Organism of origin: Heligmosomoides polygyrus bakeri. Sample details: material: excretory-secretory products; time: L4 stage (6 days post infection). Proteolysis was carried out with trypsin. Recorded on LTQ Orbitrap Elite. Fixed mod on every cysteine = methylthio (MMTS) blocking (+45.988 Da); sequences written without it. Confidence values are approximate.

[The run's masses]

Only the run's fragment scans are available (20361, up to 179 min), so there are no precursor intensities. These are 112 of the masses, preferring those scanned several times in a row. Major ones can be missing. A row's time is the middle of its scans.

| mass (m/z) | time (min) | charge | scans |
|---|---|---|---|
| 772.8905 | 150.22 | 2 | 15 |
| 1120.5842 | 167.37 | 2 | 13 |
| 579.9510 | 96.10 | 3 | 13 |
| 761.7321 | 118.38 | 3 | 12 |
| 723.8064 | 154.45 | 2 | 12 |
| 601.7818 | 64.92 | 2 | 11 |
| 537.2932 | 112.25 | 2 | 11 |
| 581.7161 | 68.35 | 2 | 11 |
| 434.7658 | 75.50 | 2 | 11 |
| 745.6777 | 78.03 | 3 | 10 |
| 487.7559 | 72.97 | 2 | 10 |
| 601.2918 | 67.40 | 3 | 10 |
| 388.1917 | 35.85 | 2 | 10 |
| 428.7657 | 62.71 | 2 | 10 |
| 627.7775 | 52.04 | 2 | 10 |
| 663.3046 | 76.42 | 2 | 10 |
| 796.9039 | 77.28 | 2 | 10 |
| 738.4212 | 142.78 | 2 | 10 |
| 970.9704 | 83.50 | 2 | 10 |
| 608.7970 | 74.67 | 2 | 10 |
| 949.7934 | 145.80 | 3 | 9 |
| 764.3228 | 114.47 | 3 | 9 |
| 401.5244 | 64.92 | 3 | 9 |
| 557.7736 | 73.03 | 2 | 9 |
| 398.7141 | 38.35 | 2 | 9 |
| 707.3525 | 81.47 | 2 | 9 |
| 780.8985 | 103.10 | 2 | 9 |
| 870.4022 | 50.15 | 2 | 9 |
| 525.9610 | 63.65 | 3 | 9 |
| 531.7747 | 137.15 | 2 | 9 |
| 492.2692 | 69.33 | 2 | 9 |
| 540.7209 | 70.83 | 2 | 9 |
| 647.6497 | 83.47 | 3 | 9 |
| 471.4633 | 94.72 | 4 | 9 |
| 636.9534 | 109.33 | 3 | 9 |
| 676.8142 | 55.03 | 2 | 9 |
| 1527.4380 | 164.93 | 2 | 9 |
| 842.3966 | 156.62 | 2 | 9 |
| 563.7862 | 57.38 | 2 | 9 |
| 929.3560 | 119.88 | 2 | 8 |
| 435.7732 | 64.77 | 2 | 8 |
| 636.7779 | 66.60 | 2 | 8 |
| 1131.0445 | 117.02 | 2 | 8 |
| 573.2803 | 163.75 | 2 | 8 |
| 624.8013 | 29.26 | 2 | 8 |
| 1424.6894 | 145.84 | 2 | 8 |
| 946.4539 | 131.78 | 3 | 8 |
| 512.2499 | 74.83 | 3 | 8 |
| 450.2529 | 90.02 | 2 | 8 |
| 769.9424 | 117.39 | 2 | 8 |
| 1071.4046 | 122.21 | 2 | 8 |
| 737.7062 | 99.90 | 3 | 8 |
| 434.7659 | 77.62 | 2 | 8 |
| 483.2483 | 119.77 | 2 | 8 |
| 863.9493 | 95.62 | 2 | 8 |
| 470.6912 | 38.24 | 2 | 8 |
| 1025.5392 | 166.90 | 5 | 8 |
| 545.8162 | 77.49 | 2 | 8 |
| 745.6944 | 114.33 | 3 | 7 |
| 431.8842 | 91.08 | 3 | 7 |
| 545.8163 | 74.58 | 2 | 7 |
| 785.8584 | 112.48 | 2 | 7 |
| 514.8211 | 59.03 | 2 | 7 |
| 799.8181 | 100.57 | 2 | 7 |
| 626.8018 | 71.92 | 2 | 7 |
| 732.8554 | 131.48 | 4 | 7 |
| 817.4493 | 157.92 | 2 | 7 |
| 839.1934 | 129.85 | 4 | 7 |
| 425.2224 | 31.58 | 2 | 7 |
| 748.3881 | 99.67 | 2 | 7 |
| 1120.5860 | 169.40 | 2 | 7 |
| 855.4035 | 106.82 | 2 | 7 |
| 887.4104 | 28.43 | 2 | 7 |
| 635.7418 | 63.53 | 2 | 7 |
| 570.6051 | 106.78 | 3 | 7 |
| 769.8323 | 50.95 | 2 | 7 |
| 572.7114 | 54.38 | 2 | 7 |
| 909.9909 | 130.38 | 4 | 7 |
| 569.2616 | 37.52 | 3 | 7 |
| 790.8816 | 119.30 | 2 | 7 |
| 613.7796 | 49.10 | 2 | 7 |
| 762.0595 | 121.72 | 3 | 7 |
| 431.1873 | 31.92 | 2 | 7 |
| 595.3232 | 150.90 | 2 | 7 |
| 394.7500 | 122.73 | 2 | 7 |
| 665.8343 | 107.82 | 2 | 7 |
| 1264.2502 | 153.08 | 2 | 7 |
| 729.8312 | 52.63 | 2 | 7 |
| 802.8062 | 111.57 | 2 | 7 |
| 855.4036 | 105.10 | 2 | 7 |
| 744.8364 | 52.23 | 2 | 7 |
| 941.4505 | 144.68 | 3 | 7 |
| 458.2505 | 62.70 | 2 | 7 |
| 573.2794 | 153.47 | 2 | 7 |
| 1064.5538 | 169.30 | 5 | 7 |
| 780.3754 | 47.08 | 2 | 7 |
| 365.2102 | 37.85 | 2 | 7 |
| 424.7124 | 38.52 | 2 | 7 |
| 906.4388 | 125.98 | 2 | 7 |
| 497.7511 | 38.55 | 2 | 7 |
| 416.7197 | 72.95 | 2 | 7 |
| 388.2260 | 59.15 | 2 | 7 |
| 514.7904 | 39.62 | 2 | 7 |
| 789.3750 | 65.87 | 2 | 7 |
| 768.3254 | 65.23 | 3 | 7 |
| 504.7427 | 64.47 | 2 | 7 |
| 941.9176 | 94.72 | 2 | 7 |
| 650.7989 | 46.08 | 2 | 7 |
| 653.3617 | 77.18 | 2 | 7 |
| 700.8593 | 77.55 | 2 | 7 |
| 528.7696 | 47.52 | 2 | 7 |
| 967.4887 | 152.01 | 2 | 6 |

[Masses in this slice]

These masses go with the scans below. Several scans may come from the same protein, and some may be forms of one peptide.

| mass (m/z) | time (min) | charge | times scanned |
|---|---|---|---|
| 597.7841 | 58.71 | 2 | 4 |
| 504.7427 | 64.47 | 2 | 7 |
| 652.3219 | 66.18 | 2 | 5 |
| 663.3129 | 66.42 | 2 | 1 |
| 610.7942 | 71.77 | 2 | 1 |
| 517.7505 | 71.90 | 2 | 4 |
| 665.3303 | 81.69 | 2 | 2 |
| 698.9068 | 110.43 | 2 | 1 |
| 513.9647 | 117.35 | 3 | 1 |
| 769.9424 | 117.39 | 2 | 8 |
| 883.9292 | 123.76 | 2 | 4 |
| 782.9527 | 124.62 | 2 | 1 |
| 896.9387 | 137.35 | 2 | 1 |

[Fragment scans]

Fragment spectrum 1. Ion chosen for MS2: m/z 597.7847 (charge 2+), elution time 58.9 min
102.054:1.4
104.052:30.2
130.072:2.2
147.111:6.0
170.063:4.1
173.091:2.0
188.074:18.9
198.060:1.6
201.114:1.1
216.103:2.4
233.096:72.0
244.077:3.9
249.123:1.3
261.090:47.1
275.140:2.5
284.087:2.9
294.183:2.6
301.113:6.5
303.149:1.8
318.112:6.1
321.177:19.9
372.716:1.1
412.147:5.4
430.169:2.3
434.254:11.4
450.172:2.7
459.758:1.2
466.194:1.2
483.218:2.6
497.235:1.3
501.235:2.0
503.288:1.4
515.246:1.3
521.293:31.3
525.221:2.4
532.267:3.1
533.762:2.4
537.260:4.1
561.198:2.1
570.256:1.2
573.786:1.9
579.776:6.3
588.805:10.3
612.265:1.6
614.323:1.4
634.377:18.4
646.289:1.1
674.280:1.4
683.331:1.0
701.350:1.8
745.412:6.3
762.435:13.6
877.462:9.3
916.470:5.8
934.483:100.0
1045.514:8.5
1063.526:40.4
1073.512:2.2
Ion assignments: 147.111: y1+ | 321.177: y3+ | 521.293: y5+ | 634.377: y6+ | 762.435: y7+ | 877.462: y8+ | 934.483: y9+ | 1063.526: y10+ | 532.267: y10++ | 261.090: b2+ | 318.112: b3+ | 561.198: b5+ | 674.280: b6+ | 745.412: y7-NH3+ | 372.716: y7-H2O++ | 916.470: y9-H2O+ | 1045.514: y10-H2O+ | 233.096: a2+ | 646.289: a6+ | 301.113: internal GDQ | 102.054: Imm-E | 104.052: Imm-M
Best hit: MEGDQLSLSSK
Posterior probability: 99%

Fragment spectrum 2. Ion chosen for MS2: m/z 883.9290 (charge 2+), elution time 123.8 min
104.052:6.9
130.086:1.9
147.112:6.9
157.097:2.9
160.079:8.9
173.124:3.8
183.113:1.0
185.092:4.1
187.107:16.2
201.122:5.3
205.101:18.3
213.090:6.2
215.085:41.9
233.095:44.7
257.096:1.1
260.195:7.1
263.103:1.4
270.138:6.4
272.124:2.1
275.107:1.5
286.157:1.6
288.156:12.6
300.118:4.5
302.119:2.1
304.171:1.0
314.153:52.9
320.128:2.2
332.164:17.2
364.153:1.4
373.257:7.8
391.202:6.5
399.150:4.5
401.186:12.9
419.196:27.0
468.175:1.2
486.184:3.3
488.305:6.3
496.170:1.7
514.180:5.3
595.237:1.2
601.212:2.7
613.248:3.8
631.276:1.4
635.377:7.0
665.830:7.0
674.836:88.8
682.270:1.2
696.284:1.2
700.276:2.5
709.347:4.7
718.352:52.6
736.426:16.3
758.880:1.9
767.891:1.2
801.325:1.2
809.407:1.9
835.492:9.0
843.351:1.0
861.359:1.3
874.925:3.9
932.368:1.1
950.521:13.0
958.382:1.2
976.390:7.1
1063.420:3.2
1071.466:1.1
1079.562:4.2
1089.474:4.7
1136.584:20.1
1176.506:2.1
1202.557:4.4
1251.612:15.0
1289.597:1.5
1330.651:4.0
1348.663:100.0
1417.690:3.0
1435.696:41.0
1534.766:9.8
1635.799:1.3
Ion assignments: 147.112: y1+ | 260.195: y2+ | 488.305: y4+ | 635.377: y5+ | 736.426: y6+ | 835.492: y7+ | 950.521: y8+ | 1079.562: y9+ | 1136.584: y10+ | 1251.612: y11+ | 1348.663: y12+ | 674.836: y12++ | 1435.696: y13+ | 718.352: y13++ | 1534.766: y14+ | 767.891: y14++ | 1635.799: y15+ | 233.095: b2+ | 332.164: b3+ | 419.196: b4+ | 631.276: b6+ | 932.368: b9+ | 130.086: y1-NH3+ | 1330.651: y12-H2O+ | 665.830: y12-H2O++ | 1417.690: y13-H2O+ | 709.347: y13-H2O++ | 758.880: y14-H2O++ | 809.407: y15-H2O++ | 215.085: b2-H2O+ | 314.153: b3-H2O+ | 401.186: b4-H2O+ | 205.101: a2+ | 304.171: a3+ | 391.202: a4+ | 874.925: p-H2O++ | 157.097: internal SP-CO | 183.113: internal TV-H2O | 185.092: internal SP | 187.107: internal VS | 201.122: internal TV | 263.103: internal FD | 288.156: internal TVS | 300.118: internal SPD | 364.153: internal TFD | 399.150: internal PDGE | 514.180: internal PDGED | 613.248: internal PDGEDV | 104.052: Imm-M
Best hit: MTVSPDGEDVTFDLLK
Posterior probability: 99%

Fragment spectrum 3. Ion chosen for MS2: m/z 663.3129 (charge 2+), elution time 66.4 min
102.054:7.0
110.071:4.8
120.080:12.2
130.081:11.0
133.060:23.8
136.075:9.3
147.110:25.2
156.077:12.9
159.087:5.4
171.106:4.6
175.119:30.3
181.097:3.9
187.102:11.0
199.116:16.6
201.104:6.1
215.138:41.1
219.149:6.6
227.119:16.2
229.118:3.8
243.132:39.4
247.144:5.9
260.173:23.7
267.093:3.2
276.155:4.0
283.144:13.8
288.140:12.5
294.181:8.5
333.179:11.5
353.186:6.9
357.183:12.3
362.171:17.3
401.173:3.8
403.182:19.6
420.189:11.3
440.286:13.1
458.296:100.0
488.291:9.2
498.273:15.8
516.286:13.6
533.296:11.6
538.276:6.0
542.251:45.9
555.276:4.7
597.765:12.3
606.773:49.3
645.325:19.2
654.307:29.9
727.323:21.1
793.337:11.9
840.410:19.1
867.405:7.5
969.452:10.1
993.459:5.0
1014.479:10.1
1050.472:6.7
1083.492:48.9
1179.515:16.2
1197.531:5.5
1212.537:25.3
Ion assignments: 147.110: y1+ | 276.155: y2+ | 333.179: y3+ | 533.296: y5+ | 727.323: y7+ | 840.410: y8+ | 969.452: y9+ | 1083.492: y10+ | 542.251: y10++ | 1212.537: y11+ | 606.773: y11++ | 243.132: b2+ | 357.183: b3+ | 793.337: b7+ | 993.459: b9+ | 1050.472: b10+ | 1179.515: b11+ | 597.765: y11-H2O++ | 215.138: a2+ | 654.307: p-H2O++ | 102.054: Imm-E
Best hit: IENELGDSLGEK with a sodium ion in place of a proton (+21.982 Da) (unlocalised)
Posterior probability: 90%

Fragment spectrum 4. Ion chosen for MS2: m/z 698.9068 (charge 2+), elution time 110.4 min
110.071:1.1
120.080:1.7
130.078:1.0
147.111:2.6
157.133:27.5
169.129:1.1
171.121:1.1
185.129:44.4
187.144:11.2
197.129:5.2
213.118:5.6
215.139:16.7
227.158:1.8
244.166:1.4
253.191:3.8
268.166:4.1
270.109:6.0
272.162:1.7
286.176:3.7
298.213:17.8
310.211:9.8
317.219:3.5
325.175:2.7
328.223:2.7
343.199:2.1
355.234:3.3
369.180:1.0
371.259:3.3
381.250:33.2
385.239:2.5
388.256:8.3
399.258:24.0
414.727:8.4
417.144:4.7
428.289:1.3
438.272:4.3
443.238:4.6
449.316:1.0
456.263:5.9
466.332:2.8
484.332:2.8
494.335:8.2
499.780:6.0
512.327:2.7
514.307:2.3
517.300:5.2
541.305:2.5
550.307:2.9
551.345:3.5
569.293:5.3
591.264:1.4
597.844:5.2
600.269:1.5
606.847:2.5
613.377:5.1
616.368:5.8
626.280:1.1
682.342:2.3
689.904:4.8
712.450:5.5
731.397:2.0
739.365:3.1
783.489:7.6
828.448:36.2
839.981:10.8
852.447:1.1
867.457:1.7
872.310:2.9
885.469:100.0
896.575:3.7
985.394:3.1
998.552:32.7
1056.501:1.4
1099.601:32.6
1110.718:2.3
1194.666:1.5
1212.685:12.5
Ion assignments: 147.111: y1+ | 317.219: y3+ | 388.256: y4+ | 517.300: y5+ | 616.368: y6+ | 731.397: y7+ | 828.448: y8+ | 414.727: y8++ | 885.469: y9+ | 443.238: y9++ | 998.552: y10+ | 499.780: y10++ | 1099.601: y11+ | 550.307: y11++ | 1212.685: y12+ | 606.847: y12++ | 185.129: b2+ | 298.213: b3+ | 399.258: b4+ | 867.457: y9-H2O+ | 541.305: y11-H2O++ | 1194.666: y12-H2O+ | 597.844: y12-H2O++ | 381.250: b4-H2O+ | 494.335: b5-H2O+ | 157.133: a2+ | 689.904: p-H2O++ | 187.144: internal LT-CO | 197.129: internal LT-H2O | 215.139: internal LT | 268.166: internal LGP | 270.109: internal GPD | 272.162: internal TLG | 310.211: internal ILT-H2O | 328.223: internal ILT | 369.180: internal GPDV
Best hit: AILTLGPDVEAGLK
Posterior probability: 99%

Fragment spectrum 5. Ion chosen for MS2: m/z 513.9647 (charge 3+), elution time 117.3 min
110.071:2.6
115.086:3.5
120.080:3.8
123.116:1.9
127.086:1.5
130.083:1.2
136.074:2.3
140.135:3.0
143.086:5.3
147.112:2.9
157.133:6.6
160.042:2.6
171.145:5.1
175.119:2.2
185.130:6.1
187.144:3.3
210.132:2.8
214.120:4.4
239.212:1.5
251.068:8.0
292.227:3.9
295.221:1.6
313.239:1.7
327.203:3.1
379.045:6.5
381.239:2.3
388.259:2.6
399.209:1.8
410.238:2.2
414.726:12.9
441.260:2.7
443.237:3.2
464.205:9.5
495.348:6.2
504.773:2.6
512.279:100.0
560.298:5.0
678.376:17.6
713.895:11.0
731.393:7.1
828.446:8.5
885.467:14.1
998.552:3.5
Ion assignments: 147.112: y1+ | 388.259: y4+ | 731.393: y7+ | 828.446: y8+ | 414.726: y8++ | 885.467: y9+ | 443.237: y9++ | 998.552: y10+ | 214.120: b3+ | 327.203: b4+ | 115.086: a2+
Best hit: AAAILTLGPDVEAGLK selected as M+1
Posterior probability: 99%

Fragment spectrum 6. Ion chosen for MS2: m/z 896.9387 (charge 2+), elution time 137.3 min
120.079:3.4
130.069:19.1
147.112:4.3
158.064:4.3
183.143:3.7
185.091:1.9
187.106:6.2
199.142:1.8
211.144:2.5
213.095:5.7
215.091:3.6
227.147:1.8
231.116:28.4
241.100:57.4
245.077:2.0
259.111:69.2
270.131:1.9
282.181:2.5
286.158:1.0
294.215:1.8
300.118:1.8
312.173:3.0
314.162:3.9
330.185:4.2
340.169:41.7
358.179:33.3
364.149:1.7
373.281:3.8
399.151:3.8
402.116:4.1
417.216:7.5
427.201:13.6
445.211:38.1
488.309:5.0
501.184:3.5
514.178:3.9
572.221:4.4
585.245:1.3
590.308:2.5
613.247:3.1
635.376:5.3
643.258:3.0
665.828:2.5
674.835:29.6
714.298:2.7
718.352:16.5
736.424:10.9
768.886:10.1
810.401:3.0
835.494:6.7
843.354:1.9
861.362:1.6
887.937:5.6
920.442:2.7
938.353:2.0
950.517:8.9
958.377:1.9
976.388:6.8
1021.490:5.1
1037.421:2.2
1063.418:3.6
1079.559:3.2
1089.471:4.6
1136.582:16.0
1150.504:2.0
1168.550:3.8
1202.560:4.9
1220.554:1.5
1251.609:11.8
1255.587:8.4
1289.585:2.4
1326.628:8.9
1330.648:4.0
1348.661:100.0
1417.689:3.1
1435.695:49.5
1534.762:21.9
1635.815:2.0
Relative to scan 2, the neutral mass is about 26.02 Da heavier. Shared peaks include that scan's y10+, y11+, y12+, y12++, y13+, y13++, y14+ and y15+. Shifted by that mass: scan 2's b2+ to 259.111, b3+ to 358.179, b4+ to 445.211, b9+ to 958.377.
Ion assignments: 147.112: y1+ | 373.281: y3+ | 488.309: y4+ | 635.376: y5+ | 736.424: y6+ | 835.494: y7+ | 950.517: y8+ | 1079.559: y9+ | 1136.582: y10+ | 1251.609: y11+ | 1348.661: y12+ | 674.835: y12++ | 1435.695: y13+ | 718.352: y13++ | 1534.762: y14+ | 1635.815: y15+ | 158.064: b1+ | 259.111: b2+ | 358.179: b3+ | 445.211: b4+ | 843.354: b8+ | 958.377: b9+ | 1330.648: y12-H2O+ | 665.828: y12-H2O++ | 1417.689: y13-H2O+ | 241.100: b2-H2O+ | 340.169: b3-H2O+ | 427.201: b4-H2O+ | 130.069: a1+ | 231.116: a2+ | 330.185: a3+ | 417.216: a4+ | 887.937: p-H2O++ | 185.091: internal SP | 187.106: internal VS | 245.077: internal ED | 300.118: internal SPD | 364.149: internal TFD | 399.151: internal PDGE | 514.178: internal PDGED | 613.247: internal PDGEDV | 120.079: Imm-F
Best hit: [Delta:H(2)C(2)]-MTVSPDGEDVTFDLLK
Posterior probability: 85%

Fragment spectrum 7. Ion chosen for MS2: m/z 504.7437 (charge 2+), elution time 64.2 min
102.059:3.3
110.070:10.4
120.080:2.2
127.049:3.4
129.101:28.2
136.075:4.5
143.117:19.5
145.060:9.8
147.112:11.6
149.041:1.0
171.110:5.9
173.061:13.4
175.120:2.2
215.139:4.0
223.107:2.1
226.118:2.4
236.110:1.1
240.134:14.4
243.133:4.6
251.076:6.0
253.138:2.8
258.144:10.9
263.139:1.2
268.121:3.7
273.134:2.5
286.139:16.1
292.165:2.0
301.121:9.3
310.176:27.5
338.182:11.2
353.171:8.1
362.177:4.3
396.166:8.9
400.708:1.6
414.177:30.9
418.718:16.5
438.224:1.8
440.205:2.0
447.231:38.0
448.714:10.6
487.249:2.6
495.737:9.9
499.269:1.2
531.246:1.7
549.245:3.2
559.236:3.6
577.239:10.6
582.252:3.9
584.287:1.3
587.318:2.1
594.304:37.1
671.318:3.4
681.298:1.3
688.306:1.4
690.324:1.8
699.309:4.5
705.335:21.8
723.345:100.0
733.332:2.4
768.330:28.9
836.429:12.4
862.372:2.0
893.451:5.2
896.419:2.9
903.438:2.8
Ion assignments: 147.112: y1+ | 310.176: y2+ | 447.231: y3+ | 594.304: y4+ | 723.345: y5+ | 362.177: y5++ | 836.429: y6+ | 418.718: y6++ | 893.451: y7+ | 286.139: b3+ | 699.309: b6+ | 862.372: b7+ | 129.101: y1-H2O+ | 292.165: y2-H2O+ | 705.335: y5-H2O+ | 353.171: y5-H2O++ | 438.224: y7-H2O++ | 681.298: b6-H2O+ | 145.060: a2+ | 258.144: a3+ | 671.318: a6+ | 495.737: p-H2O++ | 215.139: internal IE-CO | 243.133: internal IE | 396.166: internal EFH-H2O | 414.177: internal EFH | 577.239: internal EFHY | 110.070: Imm-H | 120.080: Imm-F | 136.075: Imm-Y
Best hit: DGIEFHYK
Posterior probability: 99%

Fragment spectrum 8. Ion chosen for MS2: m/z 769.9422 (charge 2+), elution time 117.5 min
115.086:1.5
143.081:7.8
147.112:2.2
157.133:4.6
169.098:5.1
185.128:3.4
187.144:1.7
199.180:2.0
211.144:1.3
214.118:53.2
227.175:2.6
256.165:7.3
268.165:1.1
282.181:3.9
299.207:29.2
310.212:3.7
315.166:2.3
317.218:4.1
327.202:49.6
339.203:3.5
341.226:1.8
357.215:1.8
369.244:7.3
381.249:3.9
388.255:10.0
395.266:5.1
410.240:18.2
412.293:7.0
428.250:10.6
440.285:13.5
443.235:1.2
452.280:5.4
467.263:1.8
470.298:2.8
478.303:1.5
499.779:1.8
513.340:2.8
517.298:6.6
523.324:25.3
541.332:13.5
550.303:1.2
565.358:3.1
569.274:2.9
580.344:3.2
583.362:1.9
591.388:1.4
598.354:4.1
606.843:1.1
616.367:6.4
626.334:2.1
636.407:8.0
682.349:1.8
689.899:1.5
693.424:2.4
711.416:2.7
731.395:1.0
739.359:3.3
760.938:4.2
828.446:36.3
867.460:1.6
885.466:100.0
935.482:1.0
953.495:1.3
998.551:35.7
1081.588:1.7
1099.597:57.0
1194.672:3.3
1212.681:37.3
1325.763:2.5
Relative to scan 4, this peptide measures about 142.07 Da heavier. The peaks in common include that scan's y9+, y9++, y10+, y10++, y11+, y11++, y12+ and y12++. Shifted by that mass: that scan's b2+ to 327.202 (b4+ here), b3+ to 440.285 (b5+ here), b4+ to 541.332 (b6+ here).
Ion assignments: 147.112: y1+ | 317.218: y3+ | 388.255: y4+ | 517.298: y5+ | 616.367: y6+ | 731.395: y7+ | 828.446: y8+ | 885.466: y9+ | 443.235: y9++ | 998.551: y10+ | 499.779: y10++ | 1099.597: y11+ | 550.303: y11++ | 1212.681: y12+ | 606.843: y12++ | 1325.763: y13+ | 143.081: b2+ | 214.118: b3+ | 327.202: b4+ | 440.285: b5+ | 541.332: b6+ | 299.207: y3-H2O+ | 598.354: y6-H2O+ | 867.460: y9-H2O+ | 1081.588: y11-H2O+ | 1194.672: y12-H2O+ | 689.899: y14-H2O++ | 523.324: b6-H2O+ | 636.407: b7-H2O+ | 693.424: b8-H2O+ | 115.086: a2+ | 412.293: a5+ | 513.340: a6+ | 760.938: p-H2O++ | 157.133: internal AI-CO | 185.128: internal AI | 199.180: internal IL-CO | 227.175: internal IL | 256.165: internal AAI | 268.165: internal LGP
Best hit: AAAILTLGPDVEAGLK
Posterior probability: 99%

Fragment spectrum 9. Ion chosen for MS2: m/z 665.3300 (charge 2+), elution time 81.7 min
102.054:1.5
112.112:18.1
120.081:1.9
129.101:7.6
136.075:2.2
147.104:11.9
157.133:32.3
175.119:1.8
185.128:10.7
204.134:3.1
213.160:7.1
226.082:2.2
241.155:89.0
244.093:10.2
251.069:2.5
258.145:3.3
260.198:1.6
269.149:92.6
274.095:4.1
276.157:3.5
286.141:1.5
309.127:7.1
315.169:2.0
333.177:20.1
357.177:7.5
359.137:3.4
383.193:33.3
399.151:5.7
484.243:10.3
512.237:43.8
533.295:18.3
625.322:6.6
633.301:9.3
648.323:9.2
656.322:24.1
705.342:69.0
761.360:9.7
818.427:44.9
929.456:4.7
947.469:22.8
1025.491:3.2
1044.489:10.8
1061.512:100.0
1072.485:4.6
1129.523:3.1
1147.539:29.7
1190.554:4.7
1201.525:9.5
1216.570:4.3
Against scan 3, this peptide measures about 4.03 Da heavier. Recurring here: that scan's y2+, y3+ and y5+.
Ion assignments: 276.157: y2+ | 333.177: y3+ | 533.295: y5+ | 648.323: y6+ | 705.342: y7+ | 818.427: y8+ | 947.469: y9+ | 1061.512: y10+ | 1190.554: y11+ | 269.149: b2+ | 383.193: b3+ | 512.237: b4+ | 625.322: b5+ | 129.101: y1-H2O+ | 258.145: y2-H2O+ | 315.169: y3-H2O+ | 929.456: y9-H2O+ | 1044.489: y10-NH3+ | 112.112: a1+ | 241.155: a2+ | 484.243: a4+ | 656.322: p-H2O++ | 226.082: internal EN-H2O | 244.093: internal EN | 286.141: internal LGD | 357.177: internal NEL | 102.054: Imm-E
Best hit: [Delta:H(2)C(2)]-IENELGDSLGEK
Posterior probability: 85%

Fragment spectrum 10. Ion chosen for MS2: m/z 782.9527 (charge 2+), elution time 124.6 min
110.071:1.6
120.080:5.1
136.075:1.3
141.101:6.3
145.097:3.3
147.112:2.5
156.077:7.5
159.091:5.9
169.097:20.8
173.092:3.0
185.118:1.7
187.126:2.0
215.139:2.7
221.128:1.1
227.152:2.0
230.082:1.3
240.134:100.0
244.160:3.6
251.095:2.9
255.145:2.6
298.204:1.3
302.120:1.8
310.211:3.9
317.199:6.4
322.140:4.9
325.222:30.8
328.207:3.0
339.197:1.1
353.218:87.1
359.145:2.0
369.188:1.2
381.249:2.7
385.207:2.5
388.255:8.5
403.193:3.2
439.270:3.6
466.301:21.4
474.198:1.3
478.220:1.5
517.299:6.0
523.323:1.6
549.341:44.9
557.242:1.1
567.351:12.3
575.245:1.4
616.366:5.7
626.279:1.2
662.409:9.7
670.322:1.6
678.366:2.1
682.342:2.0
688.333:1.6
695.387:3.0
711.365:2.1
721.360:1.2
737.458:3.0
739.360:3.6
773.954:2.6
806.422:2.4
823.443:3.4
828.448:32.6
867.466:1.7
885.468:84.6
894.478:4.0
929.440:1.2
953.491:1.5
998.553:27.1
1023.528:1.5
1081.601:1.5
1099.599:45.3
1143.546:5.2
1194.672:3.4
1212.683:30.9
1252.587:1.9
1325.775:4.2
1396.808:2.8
Against scan 8, this peptide measures about 26.02 Da heavier. The peaks in common include that scan's y5+, y6+, y8+, y9+, y10+, y11+, y12+ and y13+. Moved by the same mass: scan 8's b2+ to 169.097, b3+ to 240.134, b4+ to 353.218, b5+ to 466.301, b6+ to 567.351.
Ion assignments: 147.112: y1+ | 388.255: y4+ | 517.299: y5+ | 616.366: y6+ | 828.448: y8+ | 885.468: y9+ | 998.553: y10+ | 1099.599: y11+ | 1212.683: y12+ | 1325.775: y13+ | 1396.808: y14+ | 169.097: b2+ | 240.134: b3+ | 353.218: b4+ | 466.301: b5+ | 567.351: b6+ | 737.458: b8+ | 1194.672: y12-H2O+ | 549.341: b6-H2O+ | 141.101: a2+ | 325.222: a4+ | 215.139: internal LT
Best hit: [Delta:H(2)C(2)]-AAAILTLGPDVEAGLK
Posterior probability: 90%

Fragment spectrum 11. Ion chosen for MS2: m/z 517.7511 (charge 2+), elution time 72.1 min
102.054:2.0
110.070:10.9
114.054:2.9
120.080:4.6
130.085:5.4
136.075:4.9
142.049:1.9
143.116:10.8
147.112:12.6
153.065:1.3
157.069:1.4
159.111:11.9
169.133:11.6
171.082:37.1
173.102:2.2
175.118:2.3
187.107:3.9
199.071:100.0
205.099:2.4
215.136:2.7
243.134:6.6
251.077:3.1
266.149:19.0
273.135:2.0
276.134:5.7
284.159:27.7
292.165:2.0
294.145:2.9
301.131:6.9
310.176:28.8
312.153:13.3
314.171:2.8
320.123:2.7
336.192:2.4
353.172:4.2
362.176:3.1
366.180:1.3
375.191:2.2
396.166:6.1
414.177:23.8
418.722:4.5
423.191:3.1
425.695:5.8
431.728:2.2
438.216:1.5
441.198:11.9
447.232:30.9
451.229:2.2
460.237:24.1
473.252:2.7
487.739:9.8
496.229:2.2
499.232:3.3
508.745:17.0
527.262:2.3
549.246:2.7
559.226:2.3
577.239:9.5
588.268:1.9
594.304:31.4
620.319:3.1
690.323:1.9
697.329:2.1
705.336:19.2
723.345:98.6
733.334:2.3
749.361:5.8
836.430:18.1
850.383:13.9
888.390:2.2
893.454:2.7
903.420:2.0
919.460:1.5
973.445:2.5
Compared with scan 7, this peptide measures about 26.01 Da heavier. Recurring here: that scan's y2+, y3+, y4+, y5+, y5++, y6+, y6++ and y7+. Shifted by that mass: that scan's b3+ to 312.153, b7+ to 888.390.
Ion assignments: 147.112: y1+ | 310.176: y2+ | 447.232: y3+ | 594.304: y4+ | 723.345: y5+ | 362.176: y5++ | 836.430: y6+ | 418.722: y6++ | 893.454: y7+ | 142.049: b1+ | 199.071: b2+ | 312.153: b3+ | 441.198: b4+ | 588.268: b5+ | 888.390: b7+ | 130.085: y1-NH3+ | 292.165: y2-H2O+ | 705.336: y5-H2O+ | 353.172: y5-H2O++ | 438.216: y7-H2O++ | 294.145: b3-H2O+ | 423.191: b4-H2O+ | 114.054: a1+ | 284.159: a3+ | 508.745: p-H2O++ | 243.134: internal IE | 273.135: internal HY-CO | 301.131: internal HY | 396.166: internal EFH-H2O | 414.177: internal EFH | 527.262: internal IEFH | 577.239: internal EFHY | 102.054: Imm-E | 110.070: Imm-H | 120.080: Imm-F | 136.075: Imm-Y
Best hit: [Delta:H(2)C(2)]-DGIEFHYK
Posterior probability: 75%

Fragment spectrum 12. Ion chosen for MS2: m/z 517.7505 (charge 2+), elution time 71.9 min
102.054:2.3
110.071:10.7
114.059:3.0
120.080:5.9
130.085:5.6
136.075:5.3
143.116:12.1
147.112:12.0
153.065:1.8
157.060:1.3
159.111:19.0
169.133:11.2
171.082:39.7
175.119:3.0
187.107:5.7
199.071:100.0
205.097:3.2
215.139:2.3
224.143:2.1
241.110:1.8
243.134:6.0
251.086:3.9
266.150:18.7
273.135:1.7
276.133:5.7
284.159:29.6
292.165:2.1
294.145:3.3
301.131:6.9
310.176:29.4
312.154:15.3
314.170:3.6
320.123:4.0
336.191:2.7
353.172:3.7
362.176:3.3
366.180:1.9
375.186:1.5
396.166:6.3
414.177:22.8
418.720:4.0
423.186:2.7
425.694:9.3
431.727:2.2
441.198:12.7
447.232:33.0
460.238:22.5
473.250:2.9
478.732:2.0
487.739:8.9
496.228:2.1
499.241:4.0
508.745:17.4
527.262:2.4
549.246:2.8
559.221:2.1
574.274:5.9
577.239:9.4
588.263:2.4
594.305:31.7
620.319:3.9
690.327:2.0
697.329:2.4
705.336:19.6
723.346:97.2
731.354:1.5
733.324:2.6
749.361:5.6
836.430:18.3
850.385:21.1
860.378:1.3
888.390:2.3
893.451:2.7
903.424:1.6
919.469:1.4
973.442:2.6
Relative to scan 7, the neutral mass is about 26.01 Da heavier. Recurring here: scan 7's y2+, y3+, y4+, y5+, y5++, y6+, y6++ and y7+. Moved by the same mass: scan 7's b3+ to 312.154, b7+ to 888.390.
Ion assignments: 147.112: y1+ | 310.176: y2+ | 447.232: y3+ | 594.305: y4+ | 723.346: y5+ | 362.176: y5++ | 836.430: y6+ | 418.720: y6++ | 893.451: y7+ | 199.071: b2+ | 312.154: b3+ | 441.198: b4+ | 588.263: b5+ | 888.390: b7+ | 130.085: y1-NH3+ | 292.165: y2-H2O+ | 705.336: y5-H2O+ | 353.172: y5-H2O++ | 294.145: b3-H2O+ | 423.186: b4-H2O+ | 284.159: a3+ | 508.745: p-H2O++ | 215.139: internal IE-CO | 243.134: internal IE | 273.135: internal HY-CO | 301.131: internal HY | 396.166: internal EFH-H2O | 414.177: internal EFH | 527.262: internal IEFH | 577.239: internal EFHY | 102.054: Imm-E | 110.071: Imm-H | 120.080: Imm-F | 136.075: Imm-Y
Best hit: [Delta:H(2)C(2)]-DGIEFHYK
Posterior probability: 80%

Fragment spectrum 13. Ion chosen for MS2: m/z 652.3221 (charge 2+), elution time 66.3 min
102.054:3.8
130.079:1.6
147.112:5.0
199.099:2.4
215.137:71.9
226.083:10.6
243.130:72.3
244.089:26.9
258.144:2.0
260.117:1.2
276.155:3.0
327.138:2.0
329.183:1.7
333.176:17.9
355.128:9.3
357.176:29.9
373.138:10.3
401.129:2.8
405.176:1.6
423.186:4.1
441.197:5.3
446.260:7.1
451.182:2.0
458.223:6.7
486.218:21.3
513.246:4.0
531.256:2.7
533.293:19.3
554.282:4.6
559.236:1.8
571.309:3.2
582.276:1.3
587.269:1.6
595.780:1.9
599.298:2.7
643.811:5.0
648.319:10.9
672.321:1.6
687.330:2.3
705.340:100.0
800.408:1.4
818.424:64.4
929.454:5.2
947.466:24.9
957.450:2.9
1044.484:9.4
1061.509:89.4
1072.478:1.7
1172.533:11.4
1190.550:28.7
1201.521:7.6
Relative to scan 3, this peptide measures about 21.98 Da lighter. The peaks in common include scan 3's b2+, b3+, y1+, y2+, y3+ and y5+. Moved by the same mass, divided by the ion's charge: scan 3's y7+ to 705.340, y8+ to 818.424, y9+ to 947.466, y10+ to 1061.509, y10++ to 531.256.
Ion assignments: 147.112: y1+ | 276.155: y2+ | 333.176: y3+ | 446.260: y4+ | 533.293: y5+ | 648.319: y6+ | 705.340: y7+ | 818.424: y8+ | 947.466: y9+ | 1061.509: y10+ | 531.256: y10++ | 1190.550: y11+ | 595.780: y11++ | 243.130: b2+ | 357.176: b3+ | 486.218: b4+ | 599.298: b5+ | 258.144: y2-H2O+ | 687.330: y7-H2O+ | 800.408: y8-H2O+ | 929.454: y9-H2O+ | 1044.484: y10-NH3+ | 1172.533: y11-H2O+ | 587.269: y11-NH3++ | 582.276: b5-NH3+ | 215.137: a2+ | 329.183: a3+ | 458.223: a4+ | 571.309: a5+ | 643.811: p-NH3++ | 102.054: Imm-E
Best hit: IENELGDSLGEK
Posterior probability: 99%

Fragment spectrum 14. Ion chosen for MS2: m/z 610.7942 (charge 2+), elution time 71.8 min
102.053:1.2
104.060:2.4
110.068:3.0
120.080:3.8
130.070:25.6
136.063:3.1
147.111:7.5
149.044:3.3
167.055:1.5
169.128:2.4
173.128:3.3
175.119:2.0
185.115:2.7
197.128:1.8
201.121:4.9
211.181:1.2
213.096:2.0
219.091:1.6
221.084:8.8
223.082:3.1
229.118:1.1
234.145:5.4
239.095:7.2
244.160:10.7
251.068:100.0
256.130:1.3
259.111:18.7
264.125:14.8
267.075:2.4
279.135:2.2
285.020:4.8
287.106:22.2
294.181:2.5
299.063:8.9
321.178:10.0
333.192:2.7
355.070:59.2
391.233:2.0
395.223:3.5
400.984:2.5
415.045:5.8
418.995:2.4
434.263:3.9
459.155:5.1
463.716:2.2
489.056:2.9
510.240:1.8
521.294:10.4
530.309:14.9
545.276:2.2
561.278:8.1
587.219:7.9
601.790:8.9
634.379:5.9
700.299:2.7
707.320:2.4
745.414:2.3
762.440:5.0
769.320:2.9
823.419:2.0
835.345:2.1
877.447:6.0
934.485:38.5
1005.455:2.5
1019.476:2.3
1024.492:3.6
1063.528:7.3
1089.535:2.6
Against scan 1, this peptide measures about 26.02 Da heavier. Recurring here: that scan's y1+, y3+, y5+, y6+, y7+, y9+ and y10+. Moved by the same mass: that scan's b2+ to 287.106, b5+ to 587.219, b6+ to 700.299.
Ion assignments: 147.111: y1+ | 234.145: y2+ | 321.178: y3+ | 434.263: y4+ | 521.294: y5+ | 634.379: y6+ | 762.440: y7+ | 934.485: y9+ | 1063.528: y10+ | 287.106: b2+ | 459.155: b4+ | 587.219: b5+ | 700.299: b6+ | 745.414: y7-NH3+ | 769.320: b7-H2O+ | 130.070: a1+ | 259.111: a2+ | 601.790: p-H2O++
Best hit: [Delta:H(2)C(2)]-MEGDQLSLSSK
Posterior probability: 85%

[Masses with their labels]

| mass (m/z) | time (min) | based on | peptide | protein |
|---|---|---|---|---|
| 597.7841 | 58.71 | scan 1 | MEGDQLSLSSK | Lipocln_cytosolic_FA-bd_dom domain-containing protein (A0A183FWN1) |
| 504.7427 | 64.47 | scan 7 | DGIEFHYK | Lipocln_cytosolic_FA-bd_dom domain-containing protein (A0A183FWN1) |
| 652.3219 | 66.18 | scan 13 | IENELGDSLGEK | Lipocln_cytosolic_FA-bd_dom domain-containing protein (A0A183FWN1) |
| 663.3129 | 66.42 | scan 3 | IENELGDSLGEK, carrying a sodium ion in place of a proton (+21.982 Da) at an undetermined site | Lipocln_cytosolic_FA-bd_dom domain-containing protein (A0A183FWN1) |
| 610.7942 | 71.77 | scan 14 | [Delta:H(2)C(2)]-MEGDQLSLSSK | Lipocln_cytosolic_FA-bd_dom domain-containing protein (A0A183FWN1) |
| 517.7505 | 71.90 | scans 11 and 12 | [Delta:H(2)C(2)]-DGIEFHYK (uncertain) | Lipocln_cytosolic_FA-bd_dom domain-containing protein (A0A183FWN1), if the peptide is right |
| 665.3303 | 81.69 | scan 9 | [Delta:H(2)C(2)]-IENELGDSLGEK | Lipocln_cytosolic_FA-bd_dom domain-containing protein (A0A183FWN1) |
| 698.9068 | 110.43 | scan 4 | AILTLGPDVEAGLK | Lipocln_cytosolic_FA-bd_dom domain-containing protein (A0A183FWN1) |
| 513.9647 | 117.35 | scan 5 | AAAILTLGPDVEAGLK selected as M+1 | Lipocln_cytosolic_FA-bd_dom domain-containing protein (A0A183FWN1) |
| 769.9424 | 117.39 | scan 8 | AAAILTLGPDVEAGLK | Lipocln_cytosolic_FA-bd_dom domain-containing protein (A0A183FWN1) |
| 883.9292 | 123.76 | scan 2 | MTVSPDGEDVTFDLLK | Lipocln_cytosolic_FA-bd_dom domain-containing protein (A0A183FWN1) |
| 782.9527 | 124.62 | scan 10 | [Delta:H(2)C(2)]-AAAILTLGPDVEAGLK | Lipocln_cytosolic_FA-bd_dom domain-containing protein (A0A183FWN1) |
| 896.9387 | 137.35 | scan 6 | [Delta:H(2)C(2)]-MTVSPDGEDVTFDLLK | Lipocln_cytosolic_FA-bd_dom domain-containing protein (A0A183FWN1) |

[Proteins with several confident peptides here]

- Scans 1, 2, 3, 4, 5, 6, 7, 8, 9, 10, 13 and 14: 6 peptides of Lipocln_cytosolic_FA-bd_dom domain-containing protein (HPBE_LOCUS12866, A0A183FWN1). These scans cover residues 22-37, 40-51, 57-72 and 76-94 of its 108 residues. Scans 11 and 12 may belong here too.